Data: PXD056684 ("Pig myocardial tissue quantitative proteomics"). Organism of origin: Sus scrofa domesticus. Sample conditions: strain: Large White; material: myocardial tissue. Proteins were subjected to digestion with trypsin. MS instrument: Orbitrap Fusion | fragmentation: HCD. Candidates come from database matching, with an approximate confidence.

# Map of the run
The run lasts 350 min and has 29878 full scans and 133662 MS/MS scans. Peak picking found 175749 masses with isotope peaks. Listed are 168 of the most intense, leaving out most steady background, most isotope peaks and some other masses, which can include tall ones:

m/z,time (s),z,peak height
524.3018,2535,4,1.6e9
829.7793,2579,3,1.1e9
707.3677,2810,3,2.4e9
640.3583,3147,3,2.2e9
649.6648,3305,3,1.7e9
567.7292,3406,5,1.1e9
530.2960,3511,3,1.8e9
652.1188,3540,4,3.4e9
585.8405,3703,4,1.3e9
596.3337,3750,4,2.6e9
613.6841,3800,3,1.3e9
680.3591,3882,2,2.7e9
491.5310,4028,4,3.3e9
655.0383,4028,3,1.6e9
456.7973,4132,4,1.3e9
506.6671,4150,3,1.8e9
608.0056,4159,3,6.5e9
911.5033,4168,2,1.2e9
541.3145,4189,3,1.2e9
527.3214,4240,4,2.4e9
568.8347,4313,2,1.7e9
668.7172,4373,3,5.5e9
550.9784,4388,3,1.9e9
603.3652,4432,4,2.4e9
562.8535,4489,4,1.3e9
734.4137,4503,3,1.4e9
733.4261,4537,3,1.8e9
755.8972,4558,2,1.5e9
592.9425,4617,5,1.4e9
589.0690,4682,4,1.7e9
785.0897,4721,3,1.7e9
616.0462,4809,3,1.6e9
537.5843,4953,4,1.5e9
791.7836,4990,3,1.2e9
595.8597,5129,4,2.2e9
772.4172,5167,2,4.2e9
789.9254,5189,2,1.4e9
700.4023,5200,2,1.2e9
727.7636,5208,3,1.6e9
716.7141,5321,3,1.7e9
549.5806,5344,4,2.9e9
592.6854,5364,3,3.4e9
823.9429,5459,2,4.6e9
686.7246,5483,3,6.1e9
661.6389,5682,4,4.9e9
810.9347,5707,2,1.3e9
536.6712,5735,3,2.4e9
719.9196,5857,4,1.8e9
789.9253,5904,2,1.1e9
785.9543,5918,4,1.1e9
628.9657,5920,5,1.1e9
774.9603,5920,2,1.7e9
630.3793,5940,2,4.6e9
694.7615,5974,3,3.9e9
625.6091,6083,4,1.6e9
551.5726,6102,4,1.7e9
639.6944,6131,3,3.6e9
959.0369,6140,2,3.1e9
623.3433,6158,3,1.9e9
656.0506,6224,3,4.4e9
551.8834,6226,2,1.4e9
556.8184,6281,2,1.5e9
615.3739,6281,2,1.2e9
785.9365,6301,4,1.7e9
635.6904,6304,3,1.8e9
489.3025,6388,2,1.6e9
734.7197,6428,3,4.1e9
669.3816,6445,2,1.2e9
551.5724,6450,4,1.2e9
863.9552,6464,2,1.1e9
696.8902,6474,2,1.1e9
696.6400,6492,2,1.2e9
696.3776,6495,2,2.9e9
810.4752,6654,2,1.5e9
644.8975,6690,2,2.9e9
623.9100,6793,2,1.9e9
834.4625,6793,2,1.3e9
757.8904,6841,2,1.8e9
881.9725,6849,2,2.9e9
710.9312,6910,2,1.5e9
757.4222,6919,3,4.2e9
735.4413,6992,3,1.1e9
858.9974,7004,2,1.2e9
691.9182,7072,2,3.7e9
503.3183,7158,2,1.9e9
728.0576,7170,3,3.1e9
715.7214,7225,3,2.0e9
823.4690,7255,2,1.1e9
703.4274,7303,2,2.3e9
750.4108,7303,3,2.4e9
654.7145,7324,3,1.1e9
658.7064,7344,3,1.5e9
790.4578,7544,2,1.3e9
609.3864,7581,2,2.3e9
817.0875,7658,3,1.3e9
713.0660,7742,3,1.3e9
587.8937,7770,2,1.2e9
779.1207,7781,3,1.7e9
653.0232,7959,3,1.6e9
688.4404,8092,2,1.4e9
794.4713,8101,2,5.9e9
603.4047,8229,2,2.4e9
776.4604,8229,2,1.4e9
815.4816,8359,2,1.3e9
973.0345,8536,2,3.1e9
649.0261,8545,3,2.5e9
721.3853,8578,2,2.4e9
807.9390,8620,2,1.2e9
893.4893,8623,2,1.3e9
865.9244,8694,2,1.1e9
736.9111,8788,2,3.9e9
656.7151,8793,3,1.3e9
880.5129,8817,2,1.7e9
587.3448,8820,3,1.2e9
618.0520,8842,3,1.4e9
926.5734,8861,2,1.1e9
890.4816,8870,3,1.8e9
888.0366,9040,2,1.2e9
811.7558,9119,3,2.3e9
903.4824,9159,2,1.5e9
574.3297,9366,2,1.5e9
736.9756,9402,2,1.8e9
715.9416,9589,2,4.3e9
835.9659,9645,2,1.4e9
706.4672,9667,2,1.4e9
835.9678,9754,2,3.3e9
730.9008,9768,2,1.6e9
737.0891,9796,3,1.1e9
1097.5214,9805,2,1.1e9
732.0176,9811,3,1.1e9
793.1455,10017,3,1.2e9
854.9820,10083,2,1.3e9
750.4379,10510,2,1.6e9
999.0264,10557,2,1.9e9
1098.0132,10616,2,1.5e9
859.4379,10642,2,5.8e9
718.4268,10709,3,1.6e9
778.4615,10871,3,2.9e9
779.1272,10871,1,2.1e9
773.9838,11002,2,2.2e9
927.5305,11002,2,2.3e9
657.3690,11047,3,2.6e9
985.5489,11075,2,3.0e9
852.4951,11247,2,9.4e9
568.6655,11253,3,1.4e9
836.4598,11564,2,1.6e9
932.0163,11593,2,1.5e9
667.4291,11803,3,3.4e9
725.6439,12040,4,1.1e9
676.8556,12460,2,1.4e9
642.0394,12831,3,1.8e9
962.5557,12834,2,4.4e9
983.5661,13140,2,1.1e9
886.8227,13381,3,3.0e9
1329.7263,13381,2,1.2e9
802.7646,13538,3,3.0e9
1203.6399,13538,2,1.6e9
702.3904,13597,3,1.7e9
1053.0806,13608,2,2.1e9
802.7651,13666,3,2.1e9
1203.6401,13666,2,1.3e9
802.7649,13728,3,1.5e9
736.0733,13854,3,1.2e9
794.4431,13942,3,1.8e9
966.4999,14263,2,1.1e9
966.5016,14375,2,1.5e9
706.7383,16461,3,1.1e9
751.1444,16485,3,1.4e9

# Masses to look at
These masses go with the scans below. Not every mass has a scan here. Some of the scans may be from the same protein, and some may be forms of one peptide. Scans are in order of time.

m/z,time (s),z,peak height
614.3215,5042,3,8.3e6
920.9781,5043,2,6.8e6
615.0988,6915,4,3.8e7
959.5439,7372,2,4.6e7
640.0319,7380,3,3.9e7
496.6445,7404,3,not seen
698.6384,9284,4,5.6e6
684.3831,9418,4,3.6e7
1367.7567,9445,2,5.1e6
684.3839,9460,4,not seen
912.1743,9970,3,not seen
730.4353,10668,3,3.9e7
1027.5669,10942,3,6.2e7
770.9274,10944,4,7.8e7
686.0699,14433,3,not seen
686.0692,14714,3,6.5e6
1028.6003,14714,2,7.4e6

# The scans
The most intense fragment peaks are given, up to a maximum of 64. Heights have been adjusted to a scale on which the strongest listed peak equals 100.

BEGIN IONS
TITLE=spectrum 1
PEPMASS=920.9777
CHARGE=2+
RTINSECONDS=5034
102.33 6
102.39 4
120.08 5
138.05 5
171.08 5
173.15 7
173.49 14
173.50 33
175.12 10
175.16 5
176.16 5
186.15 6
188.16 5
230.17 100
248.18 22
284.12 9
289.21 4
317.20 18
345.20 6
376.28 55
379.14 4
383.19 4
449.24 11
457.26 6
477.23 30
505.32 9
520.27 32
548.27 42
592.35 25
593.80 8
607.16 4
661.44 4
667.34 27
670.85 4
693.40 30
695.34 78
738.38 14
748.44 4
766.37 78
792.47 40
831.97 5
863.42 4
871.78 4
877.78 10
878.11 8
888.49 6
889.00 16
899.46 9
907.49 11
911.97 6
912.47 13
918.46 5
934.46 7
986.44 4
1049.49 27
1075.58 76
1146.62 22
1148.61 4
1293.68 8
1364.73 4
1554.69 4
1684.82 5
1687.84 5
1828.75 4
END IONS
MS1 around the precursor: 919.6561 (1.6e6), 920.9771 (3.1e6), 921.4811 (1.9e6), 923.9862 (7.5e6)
Assignments: y1+ = 376.28, y2+ = 505.32, y3+ = 592.35, y4+ = 693.40, y5+ = 792.47, y6+ = 907.49, y8+ = 1075.58, y9+ = 1146.62, y10+ = 1293.68, y11+ = 1364.73, b1+ = 317.20, b2+ = 477.23, b3+ = 548.27, b4+ = 695.34, b5+ = 766.37, b6+ = 863.42, b7+ = 934.46, b8+ = 1049.49, a1+ = 289.21, a2+ = 449.24, a3+ = 520.27, a4+ = 667.34, a5+ = 738.38, p-H2O++ = 911.97, p-NH3++ = 912.47, internal-PAD = 284.12, internal-C(cam)AF = 379.14, internal-PADV = 383.19, imm(F) = 120.08, tag ion = 230.17
Peptide call: (tmt)-SC(cam)AFAPADVTSEK(tmt) (confident)
Source protein: 3-hydroxyacyl-CoA dehydrogenase type-2 (HSD17B10, A0A8D1WB63)

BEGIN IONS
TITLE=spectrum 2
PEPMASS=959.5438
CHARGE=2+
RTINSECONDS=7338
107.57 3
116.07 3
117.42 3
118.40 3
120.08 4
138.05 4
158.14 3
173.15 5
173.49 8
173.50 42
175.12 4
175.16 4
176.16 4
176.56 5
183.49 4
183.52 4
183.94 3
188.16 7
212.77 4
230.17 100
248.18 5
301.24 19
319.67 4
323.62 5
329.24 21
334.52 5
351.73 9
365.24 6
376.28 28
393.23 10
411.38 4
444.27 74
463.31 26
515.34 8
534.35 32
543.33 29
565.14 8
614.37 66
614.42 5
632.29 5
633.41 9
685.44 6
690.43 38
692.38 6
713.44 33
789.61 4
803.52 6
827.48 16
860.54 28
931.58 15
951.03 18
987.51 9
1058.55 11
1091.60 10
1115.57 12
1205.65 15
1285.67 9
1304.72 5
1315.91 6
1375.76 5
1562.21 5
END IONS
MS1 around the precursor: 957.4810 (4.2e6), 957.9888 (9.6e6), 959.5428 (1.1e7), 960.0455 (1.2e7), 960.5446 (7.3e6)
Assignments: y1+ = 376.28, y2+ = 463.31, y3+ = 534.35, y4+ = 633.41, y5+ = 690.43, y6+ = 803.52, y7+ = 860.54, y8+ = 931.58, y9+ = 1091.60, y10+ = 1205.65, y11+ = 1304.72, y12+ = 1375.76, b1+ = 329.24, b2+ = 444.27, b3+ = 543.33, b4+ = 614.37, b5+ = 713.44, b6+ = 827.48, b7+ = 987.51, b8+ = 1058.55, b9+ = 1115.57, b11+ = 1285.67, a1+ = 301.24, a3+ = 515.34, a5+ = 685.44, p-NH3++ = 951.03, tag ion = 230.17
Peptide call: (tmt)-VDVAVNC(cam)AGIGVASK(tmt) (confident)
Source protein: 3-hydroxyacyl-CoA dehydrogenase type-2 (HSD17B10, A0A8D1WB63)

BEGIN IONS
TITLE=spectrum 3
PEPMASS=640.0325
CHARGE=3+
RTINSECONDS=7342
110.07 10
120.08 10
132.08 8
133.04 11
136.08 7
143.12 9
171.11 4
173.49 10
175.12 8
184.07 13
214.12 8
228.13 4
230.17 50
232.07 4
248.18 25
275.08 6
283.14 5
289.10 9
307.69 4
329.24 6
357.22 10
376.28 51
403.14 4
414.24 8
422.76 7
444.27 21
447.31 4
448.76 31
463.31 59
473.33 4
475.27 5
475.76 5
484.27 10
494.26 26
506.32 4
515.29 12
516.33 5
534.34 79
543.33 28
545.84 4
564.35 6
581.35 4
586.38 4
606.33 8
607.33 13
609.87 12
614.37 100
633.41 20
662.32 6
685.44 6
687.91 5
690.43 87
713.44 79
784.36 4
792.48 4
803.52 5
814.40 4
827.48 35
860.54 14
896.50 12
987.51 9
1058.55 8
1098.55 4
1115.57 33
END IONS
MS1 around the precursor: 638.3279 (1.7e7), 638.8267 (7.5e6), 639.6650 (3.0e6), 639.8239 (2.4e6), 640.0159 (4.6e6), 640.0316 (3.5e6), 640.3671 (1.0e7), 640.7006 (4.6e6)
Same neutral mass as scan 2, at another charge and at about the same time. The peaks in common include that scan's b9+, y1+, y2+, y3+, y4+, y5+, y6+ and y7+.
Assignments: y1+ = 376.28, y2+ = 463.31, y3+ = 534.34, y4+ = 633.41, y5+ = 690.43, y6+ = 803.52, y7+ = 860.54, b1+ = 329.24, b2+ = 444.27, b3+ = 543.33, b4+ = 614.37, b5+ = 713.44, b6+ = 827.48, b7+ = 987.51, b8+ = 1058.55, b9+ = 1115.57, y3-H2O+ = 516.33, b9-NH3+ = 1098.55, a4+ = 586.38, a5+ = 685.44, internal-VA-CO = 143.12, internal-VA = 171.11, internal-VN = 214.12, internal-GIG = 228.13, internal-C(cam)A = 232.07, internal-NC(cam) = 275.08, internal-C(cam)AG = 289.10, internal-NC(cam)AG = 403.14, imm(C(cam)) = 133.04, tag ion = 230.17
Peptide call: (tmt)-VDVAVNC(cam)AGIGVASK(tmt) (confident)
Source protein: 3-hydroxyacyl-CoA dehydrogenase type-2 (HSD17B10, A0A8D1WB63)

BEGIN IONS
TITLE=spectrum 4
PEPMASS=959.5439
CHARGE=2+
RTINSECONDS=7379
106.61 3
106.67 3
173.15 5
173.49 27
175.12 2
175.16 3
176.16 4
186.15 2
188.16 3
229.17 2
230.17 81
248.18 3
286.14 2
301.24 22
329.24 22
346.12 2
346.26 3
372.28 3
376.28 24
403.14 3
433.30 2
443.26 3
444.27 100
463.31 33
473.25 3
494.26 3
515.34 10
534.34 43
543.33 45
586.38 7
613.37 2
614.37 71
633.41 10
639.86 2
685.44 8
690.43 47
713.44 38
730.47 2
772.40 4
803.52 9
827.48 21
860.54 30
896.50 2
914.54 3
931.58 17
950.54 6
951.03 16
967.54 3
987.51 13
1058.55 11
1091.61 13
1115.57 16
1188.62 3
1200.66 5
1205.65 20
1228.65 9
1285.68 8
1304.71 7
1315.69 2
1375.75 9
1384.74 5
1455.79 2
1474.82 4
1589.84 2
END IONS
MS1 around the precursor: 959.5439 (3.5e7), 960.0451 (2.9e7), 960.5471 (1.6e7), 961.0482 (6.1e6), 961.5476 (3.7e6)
Same precursor as scan 2. Recurring here: scan 2's y5+, y6+, y7+, y8+, y9+, y10+, y11+ and y12+.
Assignments: y1+ = 376.28, y2+ = 463.31, y3+ = 534.34, y4+ = 633.41, y5+ = 690.43, y6+ = 803.52, y7+ = 860.54, y8+ = 931.58, y9+ = 1091.61, y10+ = 1205.65, y11+ = 1304.71, y12+ = 1375.75, y13+ = 1474.82, y14+ = 1589.84, b1+ = 329.24, b2+ = 444.27, b3+ = 543.33, b4+ = 614.37, b5+ = 713.44, b6+ = 827.48, b7+ = 987.51, b8+ = 1058.55, b9+ = 1115.57, b10+ = 1228.65, b11+ = 1285.68, b12+ = 1384.74, b13+ = 1455.79, y8-NH3+ = 914.54, y10-NH3+ = 1188.62, a1+ = 301.24, a3+ = 515.34, a4+ = 586.38, a5+ = 685.44, a10+ = 1200.66, p-H2O++ = 950.54, p-NH3++ = 951.03, internal-DVA = 286.14, internal-NC(cam)A = 346.12, internal-NC(cam)AG = 403.14, tag ion = 230.17
Peptide call: (tmt)-VDVAVNC(cam)AGIGVASK(tmt) (confident)
Source protein: 3-hydroxyacyl-CoA dehydrogenase type-2 (HSD17B10, A0A8D1WB63)

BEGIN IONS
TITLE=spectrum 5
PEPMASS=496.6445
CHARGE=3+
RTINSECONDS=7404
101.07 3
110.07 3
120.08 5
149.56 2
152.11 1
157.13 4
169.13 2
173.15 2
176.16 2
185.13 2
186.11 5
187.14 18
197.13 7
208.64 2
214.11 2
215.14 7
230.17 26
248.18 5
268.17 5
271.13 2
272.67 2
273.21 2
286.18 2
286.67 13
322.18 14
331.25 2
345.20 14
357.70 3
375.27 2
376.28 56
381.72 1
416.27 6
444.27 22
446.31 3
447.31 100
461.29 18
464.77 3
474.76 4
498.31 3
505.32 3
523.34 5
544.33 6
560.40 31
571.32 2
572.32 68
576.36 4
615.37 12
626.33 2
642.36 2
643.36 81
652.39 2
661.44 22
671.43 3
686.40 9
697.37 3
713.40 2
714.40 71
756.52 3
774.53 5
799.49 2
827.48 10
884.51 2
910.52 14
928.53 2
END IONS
Assignments: y1+ = 376.28, y2+ = 447.31, y3+ = 560.40, y4+ = 661.44, y5+ = 774.53, b1+ = 345.20, b2+ = 444.27, b3+ = 572.32, b4+ = 643.36, b5+ = 714.40, b6+ = 827.48, b7+ = 928.53, y5-H2O+ = 756.52, b4-NH3+ = 626.33, b5-NH3+ = 697.37, b7-H2O+ = 910.52, a2+ = 416.27, a3+ = 544.33, a4+ = 615.37, a5+ = 686.40, a6+ = 799.49, internal-AL-CO = 157.13, internal-AL = 185.13, internal-LT-CO = 187.14, internal-LT-H2O = 197.13, internal-LT = 215.14, internal-ALT-H2O = 268.17, internal-ALT = 286.18, imm(Q) = 101.07, tag ion = 230.17
Peptide call: (tmt)-DVQAALTLAK(tmt) (confident)
Source protein: 3-hydroxyacyl-CoA dehydrogenase type-2 (HSD17B10, A0A8D1WB63)

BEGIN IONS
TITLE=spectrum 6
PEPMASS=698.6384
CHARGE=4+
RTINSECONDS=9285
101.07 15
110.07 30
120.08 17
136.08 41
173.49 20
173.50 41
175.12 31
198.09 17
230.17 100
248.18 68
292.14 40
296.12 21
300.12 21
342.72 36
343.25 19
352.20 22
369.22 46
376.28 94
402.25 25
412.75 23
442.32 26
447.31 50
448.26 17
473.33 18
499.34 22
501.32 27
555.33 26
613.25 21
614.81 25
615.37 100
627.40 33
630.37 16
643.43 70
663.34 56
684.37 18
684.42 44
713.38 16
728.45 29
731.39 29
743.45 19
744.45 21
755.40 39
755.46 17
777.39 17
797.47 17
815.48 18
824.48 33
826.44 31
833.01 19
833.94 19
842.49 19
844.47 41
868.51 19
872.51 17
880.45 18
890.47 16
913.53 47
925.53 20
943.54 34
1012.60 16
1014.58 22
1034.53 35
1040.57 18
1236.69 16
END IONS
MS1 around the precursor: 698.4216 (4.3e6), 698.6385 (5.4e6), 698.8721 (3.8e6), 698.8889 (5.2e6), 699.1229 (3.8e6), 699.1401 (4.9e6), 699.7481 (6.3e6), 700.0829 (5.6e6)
Assignments: y1+ = 376.28, y2+ = 447.31, y8+ = 1034.53, y9++ = 614.81, y10++ = 663.34, y12++ = 777.39, y13++ = 833.94, y14++ = 890.47, b1+ = 343.25, b2+ = 442.32, b3+ = 499.34, b4+ = 627.40, b5+ = 684.42, b6+ = 755.46, b7+ = 842.49, b8+ = 913.53, b9+ = 1012.60, b7-H2O+ = 824.48, imm(Q) = 101.07, imm(H) = 110.07, tag ion = 230.17
Peptide call: (tmt)-LVGQGASAVLLDLPH(cam)SDGEAQAK(tmt) (probable)
Source protein: 3-hydroxyacyl-CoA dehydrogenase type-2 (HSD17B10, A0A8D1WB63)

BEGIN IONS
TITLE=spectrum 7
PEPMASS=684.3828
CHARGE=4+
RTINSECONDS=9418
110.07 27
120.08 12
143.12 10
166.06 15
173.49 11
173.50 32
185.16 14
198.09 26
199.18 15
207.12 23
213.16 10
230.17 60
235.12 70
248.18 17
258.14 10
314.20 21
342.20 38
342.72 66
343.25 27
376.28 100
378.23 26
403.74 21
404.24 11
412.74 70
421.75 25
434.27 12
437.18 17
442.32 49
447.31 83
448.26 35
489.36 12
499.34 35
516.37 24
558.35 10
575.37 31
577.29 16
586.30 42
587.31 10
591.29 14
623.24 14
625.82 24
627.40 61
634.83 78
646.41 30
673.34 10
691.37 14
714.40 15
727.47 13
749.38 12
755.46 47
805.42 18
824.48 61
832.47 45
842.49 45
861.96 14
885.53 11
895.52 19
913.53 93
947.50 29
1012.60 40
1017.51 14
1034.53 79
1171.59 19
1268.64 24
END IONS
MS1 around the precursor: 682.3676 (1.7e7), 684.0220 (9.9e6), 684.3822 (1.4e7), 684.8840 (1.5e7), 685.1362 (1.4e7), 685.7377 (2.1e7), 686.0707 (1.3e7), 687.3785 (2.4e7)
Against scan 6, this peptide measures about 57.02 Da lighter. The peaks in common include that scan's b4+, b6+, b7+, b8+, b9+, y1+, y2+ and y8+. Shifted by that mass, divided by the ion's charge: scan 6's y9++ to 586.30, y10++ to 634.83, y13++ to 805.42, y14++ to 861.96.
Assignments: y1+ = 376.28, y2+ = 447.31, y3+ = 575.37, y4+ = 646.41, y6+ = 832.47, y7+ = 947.50, y8+ = 1034.53, y9+ = 1171.59, y9++ = 586.30, y10+ = 1268.64, y10++ = 634.83, y11++ = 691.37, y13++ = 805.42, y14++ = 861.96, b1+ = 343.25, b2+ = 442.32, b3+ = 499.34, b4+ = 627.40, b6+ = 755.46, b7+ = 842.49, b8+ = 913.53, b9+ = 1012.60, y3-NH3+ = 558.35, y9-H2O++ = 577.29, y10-H2O++ = 625.82, b7-H2O+ = 824.48, b8-H2O+ = 895.52, a6+ = 727.47, a8+ = 885.53, internal-VL-CO = 185.16, internal-PH-CO = 207.12, internal-VL = 213.16, internal-PH = 235.12, internal-SAV = 258.14, internal-LLD = 342.20, internal-PHSD = 437.18, internal-PHSDGE = 623.24, imm(H) = 110.07, tag ion = 230.17
Peptide call: (tmt)-LVGQGASAVLLDLPHSDGEAQAK(tmt) (confident)
Source protein: 3-hydroxyacyl-CoA dehydrogenase type-2 (HSD17B10, A0A8D1WB63)

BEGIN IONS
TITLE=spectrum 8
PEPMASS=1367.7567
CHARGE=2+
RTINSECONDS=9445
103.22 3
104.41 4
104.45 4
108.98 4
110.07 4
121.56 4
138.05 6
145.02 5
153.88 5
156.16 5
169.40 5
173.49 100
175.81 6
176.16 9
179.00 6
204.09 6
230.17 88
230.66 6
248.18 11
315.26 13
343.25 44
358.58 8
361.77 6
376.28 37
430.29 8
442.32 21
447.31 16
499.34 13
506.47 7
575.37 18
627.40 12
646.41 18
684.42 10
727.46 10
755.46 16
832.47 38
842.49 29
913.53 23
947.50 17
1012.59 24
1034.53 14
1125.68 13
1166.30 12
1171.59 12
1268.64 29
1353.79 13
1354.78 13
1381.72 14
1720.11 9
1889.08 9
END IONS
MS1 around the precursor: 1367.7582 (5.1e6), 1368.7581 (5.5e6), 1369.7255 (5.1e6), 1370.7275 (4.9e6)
The same neutral mass as scan 7, in a different charge state and at about the same time. The peaks in common include scan 7's y2+, y3+, y4+, y6+, y7+, y8+, y9+ and y10+.
Assignments: y1+ = 376.28, y2+ = 447.31, y3+ = 575.37, y4+ = 646.41, y6+ = 832.47, y7+ = 947.50, y8+ = 1034.53, y9+ = 1171.59, y10+ = 1268.64, y11+ = 1381.72, b1+ = 343.25, b2+ = 442.32, b3+ = 499.34, b4+ = 627.40, b5+ = 684.42, b6+ = 755.46, b7+ = 842.49, b8+ = 913.53, b9+ = 1012.59, b10+ = 1125.68, b12+ = 1353.79, y2-NH3+ = 430.29, a1+ = 315.26, a6+ = 727.46, imm(H) = 110.07, tag ion = 230.17, b12+ iso1 = 1354.78
Peptide call: (tmt)-LVGQGASAVLLDLPHSDGEAQAK(tmt) (confident)
Source protein: 3-hydroxyacyl-CoA dehydrogenase type-2 (HSD17B10, A0A8D1WB63)

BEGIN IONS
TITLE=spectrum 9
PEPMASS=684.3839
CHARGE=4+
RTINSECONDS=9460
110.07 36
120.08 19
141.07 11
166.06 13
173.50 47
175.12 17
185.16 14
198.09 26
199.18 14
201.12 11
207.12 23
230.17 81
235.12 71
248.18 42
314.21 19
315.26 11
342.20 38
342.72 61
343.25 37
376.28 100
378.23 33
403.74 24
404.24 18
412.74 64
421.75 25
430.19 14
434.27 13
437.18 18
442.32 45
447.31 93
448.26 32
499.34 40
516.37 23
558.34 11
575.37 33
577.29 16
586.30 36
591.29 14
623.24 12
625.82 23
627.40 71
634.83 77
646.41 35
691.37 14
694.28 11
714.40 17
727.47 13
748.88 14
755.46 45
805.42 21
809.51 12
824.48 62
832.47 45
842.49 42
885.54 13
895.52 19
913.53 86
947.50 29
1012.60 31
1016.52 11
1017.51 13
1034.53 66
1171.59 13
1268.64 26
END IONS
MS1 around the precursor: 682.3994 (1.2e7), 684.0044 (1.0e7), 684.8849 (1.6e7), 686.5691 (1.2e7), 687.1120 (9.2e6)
Same precursor as scan 7. Recurring here: scan 7's y7+, y8+, y9+, y9++, y10+, y10++, y11++ and y13++.
Assignments: y1+ = 376.28, y2+ = 447.31, y3+ = 575.37, y4+ = 646.41, y6+ = 832.47, y7+ = 947.50, y8+ = 1034.53, y9+ = 1171.59, y9++ = 586.30, y10+ = 1268.64, y10++ = 634.83, y11++ = 691.37, y12++ = 748.88, y13++ = 805.42, b1+ = 343.25, b2+ = 442.32, b3+ = 499.34, b4+ = 627.40, b6+ = 755.46, b7+ = 842.49, b8+ = 913.53, b9+ = 1012.60, y3-NH3+ = 558.34, y8-H2O+ = 1016.52, y8-NH3+ = 1017.51, y9-H2O++ = 577.29, y10-H2O++ = 625.82, b7-H2O+ = 824.48, b8-H2O+ = 895.52, a1+ = 315.26, a6+ = 727.47, a8+ = 885.54, internal-PH-CO = 207.12, internal-PH = 235.12, internal-LLD = 342.20, internal-PHSD = 437.18, internal-PHSDGE = 623.24, imm(H) = 110.07, tag ion = 230.17
Peptide call: (tmt)-LVGQGASAVLLDLPHSDGEAQAK(tmt) (confident)
Source protein: 3-hydroxyacyl-CoA dehydrogenase type-2 (HSD17B10, A0A8D1WB63)

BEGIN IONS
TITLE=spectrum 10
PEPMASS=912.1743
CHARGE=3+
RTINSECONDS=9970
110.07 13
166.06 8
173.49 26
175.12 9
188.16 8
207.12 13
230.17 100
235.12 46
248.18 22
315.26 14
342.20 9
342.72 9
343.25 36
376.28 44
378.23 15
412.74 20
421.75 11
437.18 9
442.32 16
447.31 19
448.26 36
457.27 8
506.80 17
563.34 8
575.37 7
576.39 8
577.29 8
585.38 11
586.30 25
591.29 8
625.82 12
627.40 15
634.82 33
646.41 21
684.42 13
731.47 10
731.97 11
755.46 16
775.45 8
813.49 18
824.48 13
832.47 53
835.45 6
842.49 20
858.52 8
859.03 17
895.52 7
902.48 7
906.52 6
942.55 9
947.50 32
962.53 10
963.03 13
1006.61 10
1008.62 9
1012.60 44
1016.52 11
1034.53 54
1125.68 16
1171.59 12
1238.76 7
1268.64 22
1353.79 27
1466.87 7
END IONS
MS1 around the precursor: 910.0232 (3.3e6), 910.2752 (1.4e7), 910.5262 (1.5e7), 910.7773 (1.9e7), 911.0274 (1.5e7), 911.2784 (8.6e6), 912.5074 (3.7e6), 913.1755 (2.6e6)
The same neutral mass as scan 7, in a different charge state, but 9 min later. The peaks in common include that scan's y4+, y6+, y7+, y8+, y9+, y9++, y10+ and y10++.
Assignments: y1+ = 376.28, y2+ = 447.31, y3+ = 575.37, y4+ = 646.41, y5+ = 775.45, y6+ = 832.47, y7+ = 947.50, y8+ = 1034.53, y9+ = 1171.59, y9++ = 586.30, y10+ = 1268.64, y10++ = 634.82, b1+ = 343.25, b2+ = 442.32, b4+ = 627.40, b5+ = 684.42, b6+ = 755.46, b7+ = 842.49, b9+ = 1012.60, b10+ = 1125.68, b11+ = 1238.76, b12+ = 1353.79, b13+ = 1466.87, y8-H2O+ = 1016.52, y9-H2O++ = 577.29, y10-H2O++ = 625.82, b7-H2O+ = 824.48, b8-H2O+ = 895.52, a1+ = 315.26, internal-PH-CO = 207.12, internal-PH = 235.12, internal-LLD = 342.20, internal-PHSD = 437.18, imm(H) = 110.07, tag ion = 230.17
Peptide call: (tmt)-LVGQGASAVLLDLPHSDGEAQAK(tmt) (confident)
Source protein: 3-hydroxyacyl-CoA dehydrogenase type-2 (HSD17B10, A0A8D1WB63)

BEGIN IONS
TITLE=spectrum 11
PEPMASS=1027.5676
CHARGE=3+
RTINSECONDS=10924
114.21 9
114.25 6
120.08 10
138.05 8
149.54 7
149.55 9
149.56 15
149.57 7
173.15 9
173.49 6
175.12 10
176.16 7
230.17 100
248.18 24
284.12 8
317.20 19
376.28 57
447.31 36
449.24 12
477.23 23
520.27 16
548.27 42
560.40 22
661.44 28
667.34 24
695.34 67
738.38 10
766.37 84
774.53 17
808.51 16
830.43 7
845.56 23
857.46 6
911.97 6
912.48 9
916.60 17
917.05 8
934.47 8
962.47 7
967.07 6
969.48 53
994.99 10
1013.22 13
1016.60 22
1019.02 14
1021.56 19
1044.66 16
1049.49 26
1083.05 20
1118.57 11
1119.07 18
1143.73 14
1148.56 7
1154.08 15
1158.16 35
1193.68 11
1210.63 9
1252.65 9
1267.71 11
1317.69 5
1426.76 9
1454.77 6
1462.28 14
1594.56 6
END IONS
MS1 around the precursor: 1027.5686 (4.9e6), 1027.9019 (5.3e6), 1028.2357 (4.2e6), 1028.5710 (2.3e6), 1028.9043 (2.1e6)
Compared with scan 1, the neutral mass is about 1239.74 Da heavier. Recurring here: that scan's b1+, b2+, b3+, b4+, b5+, b7+, b8+ and y1+.
Assignments: y1+ = 376.28, y2+ = 447.31, y3+ = 560.40, y4+ = 661.44, y5+ = 774.53, y6+ = 845.56, y7+ = 916.60, y8+ = 1044.66, y9+ = 1143.73, y11++ = 808.51, y14++ = 967.07, y15++ = 1016.60, y18++ = 1158.16, y19++ = 1193.68, b1+ = 317.20, b2+ = 477.23, b3+ = 548.27, b4+ = 695.34, b5+ = 766.37, b7+ = 934.47, b8+ = 1049.49, b9+ = 1148.56, b13++ = 911.97, b14++ = 969.48, b15++ = 1019.02, b16++ = 1083.05, b17++ = 1118.57, b18++ = 1154.08, b19++ = 1210.63, b21++ = 1317.69, b20-NH3++ = 1252.65, a2+ = 449.24, a3+ = 520.27, a4+ = 667.34, a5+ = 738.38, p-H2O+++ = 1021.56, internal-PAD = 284.12, imm(F) = 120.08, tag ion = 230.17, b13++ iso1 = 912.48, b17++ iso1 = 1119.07
Peptide call: (tmt)-SC(cam)AFAPADVTSEK(tmt)DVQAALTLAK(tmt) (confident)
Source protein: 3-hydroxyacyl-CoA dehydrogenase type-2 (HSD17B10, A0A8D1WB63)

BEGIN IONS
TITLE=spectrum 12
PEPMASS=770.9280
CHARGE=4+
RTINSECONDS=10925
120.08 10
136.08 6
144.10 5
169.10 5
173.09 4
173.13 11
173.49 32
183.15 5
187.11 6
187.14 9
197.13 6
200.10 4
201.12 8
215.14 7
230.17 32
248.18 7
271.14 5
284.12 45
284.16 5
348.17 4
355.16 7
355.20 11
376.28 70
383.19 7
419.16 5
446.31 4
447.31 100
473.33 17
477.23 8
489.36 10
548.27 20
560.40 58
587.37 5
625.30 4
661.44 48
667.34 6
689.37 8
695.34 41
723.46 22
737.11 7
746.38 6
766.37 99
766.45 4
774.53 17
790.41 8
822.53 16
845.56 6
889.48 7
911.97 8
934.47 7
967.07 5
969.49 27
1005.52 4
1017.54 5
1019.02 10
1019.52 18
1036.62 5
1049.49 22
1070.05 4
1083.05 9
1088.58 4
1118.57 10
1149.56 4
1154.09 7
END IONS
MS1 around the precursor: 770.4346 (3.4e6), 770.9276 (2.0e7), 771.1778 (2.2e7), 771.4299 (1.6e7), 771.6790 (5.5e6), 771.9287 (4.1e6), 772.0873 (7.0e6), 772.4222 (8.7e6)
The same neutral mass as scan 11, in a different charge state and at about the same time. Recurring here: scan 11's b18++, y1+, y2+, y3+, y4+, y5+, y6+ and y14++.
Assignments: y1+ = 376.28, y2+ = 447.31, y3+ = 560.40, y4+ = 661.44, y5+ = 774.53, y6+ = 845.56, y14++ = 967.07, b2+ = 477.23, b3+ = 548.27, b4+ = 695.34, b5+ = 766.37, b7+ = 934.47, b8+ = 1049.49, b13++ = 911.97, b14++ = 969.49, b15++ = 1019.02, b16++ = 1083.05, b17++ = 1118.57, b18++ = 1154.09, a4+ = 667.34, internal-AP = 169.10, internal-VT-CO = 173.13, internal-LT-CO = 187.14, internal-LT-H2O = 197.13, internal-QA = 200.10, internal-VT = 201.12, internal-LT = 215.14, internal-QAA = 271.14, internal-PAD = 284.12, internal-APAD = 355.16, internal-PADV = 383.19, internal-SEK(tmt)D = 689.37, imm(F) = 120.08, tag ion = 230.17, b15++ iso1 = 1019.52
Peptide call: (tmt)-SC(cam)AFAPADVTSEK(tmt)DVQAALTLAK(tmt) (confident)
Source protein: 3-hydroxyacyl-CoA dehydrogenase type-2 (HSD17B10, A0A8D1WB63)

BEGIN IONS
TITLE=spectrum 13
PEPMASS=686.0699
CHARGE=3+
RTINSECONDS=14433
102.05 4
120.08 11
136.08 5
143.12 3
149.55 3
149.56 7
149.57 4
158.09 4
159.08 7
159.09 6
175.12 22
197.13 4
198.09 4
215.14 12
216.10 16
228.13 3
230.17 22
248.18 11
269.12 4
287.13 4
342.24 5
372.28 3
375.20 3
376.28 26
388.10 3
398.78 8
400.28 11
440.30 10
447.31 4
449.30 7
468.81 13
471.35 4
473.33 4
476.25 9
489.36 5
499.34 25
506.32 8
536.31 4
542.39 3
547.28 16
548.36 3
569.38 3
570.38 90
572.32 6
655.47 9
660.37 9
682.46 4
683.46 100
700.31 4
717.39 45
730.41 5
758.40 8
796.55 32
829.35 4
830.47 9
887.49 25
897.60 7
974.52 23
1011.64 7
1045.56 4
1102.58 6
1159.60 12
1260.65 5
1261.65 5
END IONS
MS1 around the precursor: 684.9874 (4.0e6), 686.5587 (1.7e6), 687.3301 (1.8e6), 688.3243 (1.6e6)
Assignments: y1+ = 175.12, y3+ = 375.20, y4+ = 476.25, y5+ = 547.28, y6+ = 660.37, y7+ = 717.39, y8+ = 830.47, y9+ = 887.49, y10+ = 974.52, y11+ = 1045.56, y12+ = 1102.58, y13+ = 1159.60, y14+ = 1260.65, b2+ = 400.28, b3+ = 499.34, b4+ = 570.38, b5+ = 683.46, b6+ = 796.55, b7+ = 897.60, b9+ = 1011.64, y1-NH3+ = 158.09, y2-NH3+ = 287.13, a2+ = 372.28, a3+ = 471.35, a4+ = 542.39, a5+ = 655.47, internal-TG = 159.08, internal-IT-H2O = 197.13, internal-TGG-H2O = 198.09, internal-IT = 215.14, internal-TGG = 216.10, internal-GLG = 228.13, imm(E) = 102.05, tag ion = 230.17, y14+ iso1 = 1261.65
Peptide call: (tmt)-GLVAIITGGASGLGLATAER (confident)
Source protein: 3-hydroxyacyl-CoA dehydrogenase type-2 (HSD17B10, A0A8D1WB63)

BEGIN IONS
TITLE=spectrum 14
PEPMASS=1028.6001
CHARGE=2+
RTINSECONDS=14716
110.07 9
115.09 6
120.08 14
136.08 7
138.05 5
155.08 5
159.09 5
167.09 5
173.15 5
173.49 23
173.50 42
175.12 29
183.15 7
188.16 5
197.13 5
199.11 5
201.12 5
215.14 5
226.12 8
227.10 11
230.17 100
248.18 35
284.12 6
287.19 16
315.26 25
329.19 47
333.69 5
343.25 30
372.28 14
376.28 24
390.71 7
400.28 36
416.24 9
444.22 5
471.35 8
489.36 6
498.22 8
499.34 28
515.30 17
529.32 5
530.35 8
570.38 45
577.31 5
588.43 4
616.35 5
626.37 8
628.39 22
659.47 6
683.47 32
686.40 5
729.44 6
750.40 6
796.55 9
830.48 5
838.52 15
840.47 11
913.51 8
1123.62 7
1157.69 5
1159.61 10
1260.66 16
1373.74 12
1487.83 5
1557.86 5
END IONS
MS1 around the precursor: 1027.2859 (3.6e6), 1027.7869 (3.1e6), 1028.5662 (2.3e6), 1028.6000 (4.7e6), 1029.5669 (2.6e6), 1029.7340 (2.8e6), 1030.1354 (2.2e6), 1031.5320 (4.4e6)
Same neutral mass as scan 13, in a different charge state, but 5 min later. Recurring here: that scan's b2+, b3+, b4+, b5+, b6+, y1+, y13+ and y14+.
Assignments: y1+ = 175.12, y13+ = 1159.61, y14+ = 1260.66, y15+ = 1373.74, y17+ = 1557.86, b1+ = 287.19, b2+ = 400.28, b3+ = 499.34, b4+ = 570.38, b5+ = 683.47, b6+ = 796.55, a2+ = 372.28, a3+ = 471.35, tag ion = 230.17
Peptide call: (tmt)-GLVAIITGGASGLGLATAER (probable)
Source protein: 3-hydroxyacyl-CoA dehydrogenase type-2 (HSD17B10, A0A8D1WB63)

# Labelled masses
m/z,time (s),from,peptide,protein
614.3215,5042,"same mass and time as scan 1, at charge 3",(tmt)-SC(cam)AFAPADVTSEK(tmt),HSD17B10
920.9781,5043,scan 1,(tmt)-SC(cam)AFAPADVTSEK(tmt),HSD17B10
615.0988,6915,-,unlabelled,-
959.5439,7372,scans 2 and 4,(tmt)-VDVAVNC(cam)AGIGVASK(tmt),HSD17B10
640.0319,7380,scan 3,(tmt)-VDVAVNC(cam)AGIGVASK(tmt),HSD17B10
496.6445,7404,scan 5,(tmt)-DVQAALTLAK(tmt),HSD17B10
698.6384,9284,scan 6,(tmt)-LVGQGASAVLLDLPH(cam)SDGEAQAK(tmt),HSD17B10
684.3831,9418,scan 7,(tmt)-LVGQGASAVLLDLPHSDGEAQAK(tmt),HSD17B10
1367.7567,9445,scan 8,(tmt)-LVGQGASAVLLDLPHSDGEAQAK(tmt),HSD17B10
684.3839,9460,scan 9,(tmt)-LVGQGASAVLLDLPHSDGEAQAK(tmt),HSD17B10
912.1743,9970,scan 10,(tmt)-LVGQGASAVLLDLPHSDGEAQAK(tmt),HSD17B10
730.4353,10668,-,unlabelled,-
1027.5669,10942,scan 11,(tmt)-SC(cam)AFAPADVTSEK(tmt)DVQAALTLAK(tmt),HSD17B10
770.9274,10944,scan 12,(tmt)-SC(cam)AFAPADVTSEK(tmt)DVQAALTLAK(tmt),HSD17B10
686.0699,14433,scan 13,(tmt)-GLVAIITGGASGLGLATAER,HSD17B10
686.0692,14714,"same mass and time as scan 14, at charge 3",(tmt)-GLVAIITGGASGLGLATAER,HSD17B10
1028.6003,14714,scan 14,(tmt)-GLVAIITGGASGLGLATAER,HSD17B10

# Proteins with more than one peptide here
- Scans 1, 2, 3, 4, 5, 6, 7, 8, 9, 10, 11, 12, 13 and 14: 6 peptides of 3-hydroxyacyl-CoA dehydrogenase type-2 (HSD17B10, A0A8D1WB63). These scans cover residues 42-84, 89-111 and 117-131 of its 293 residues.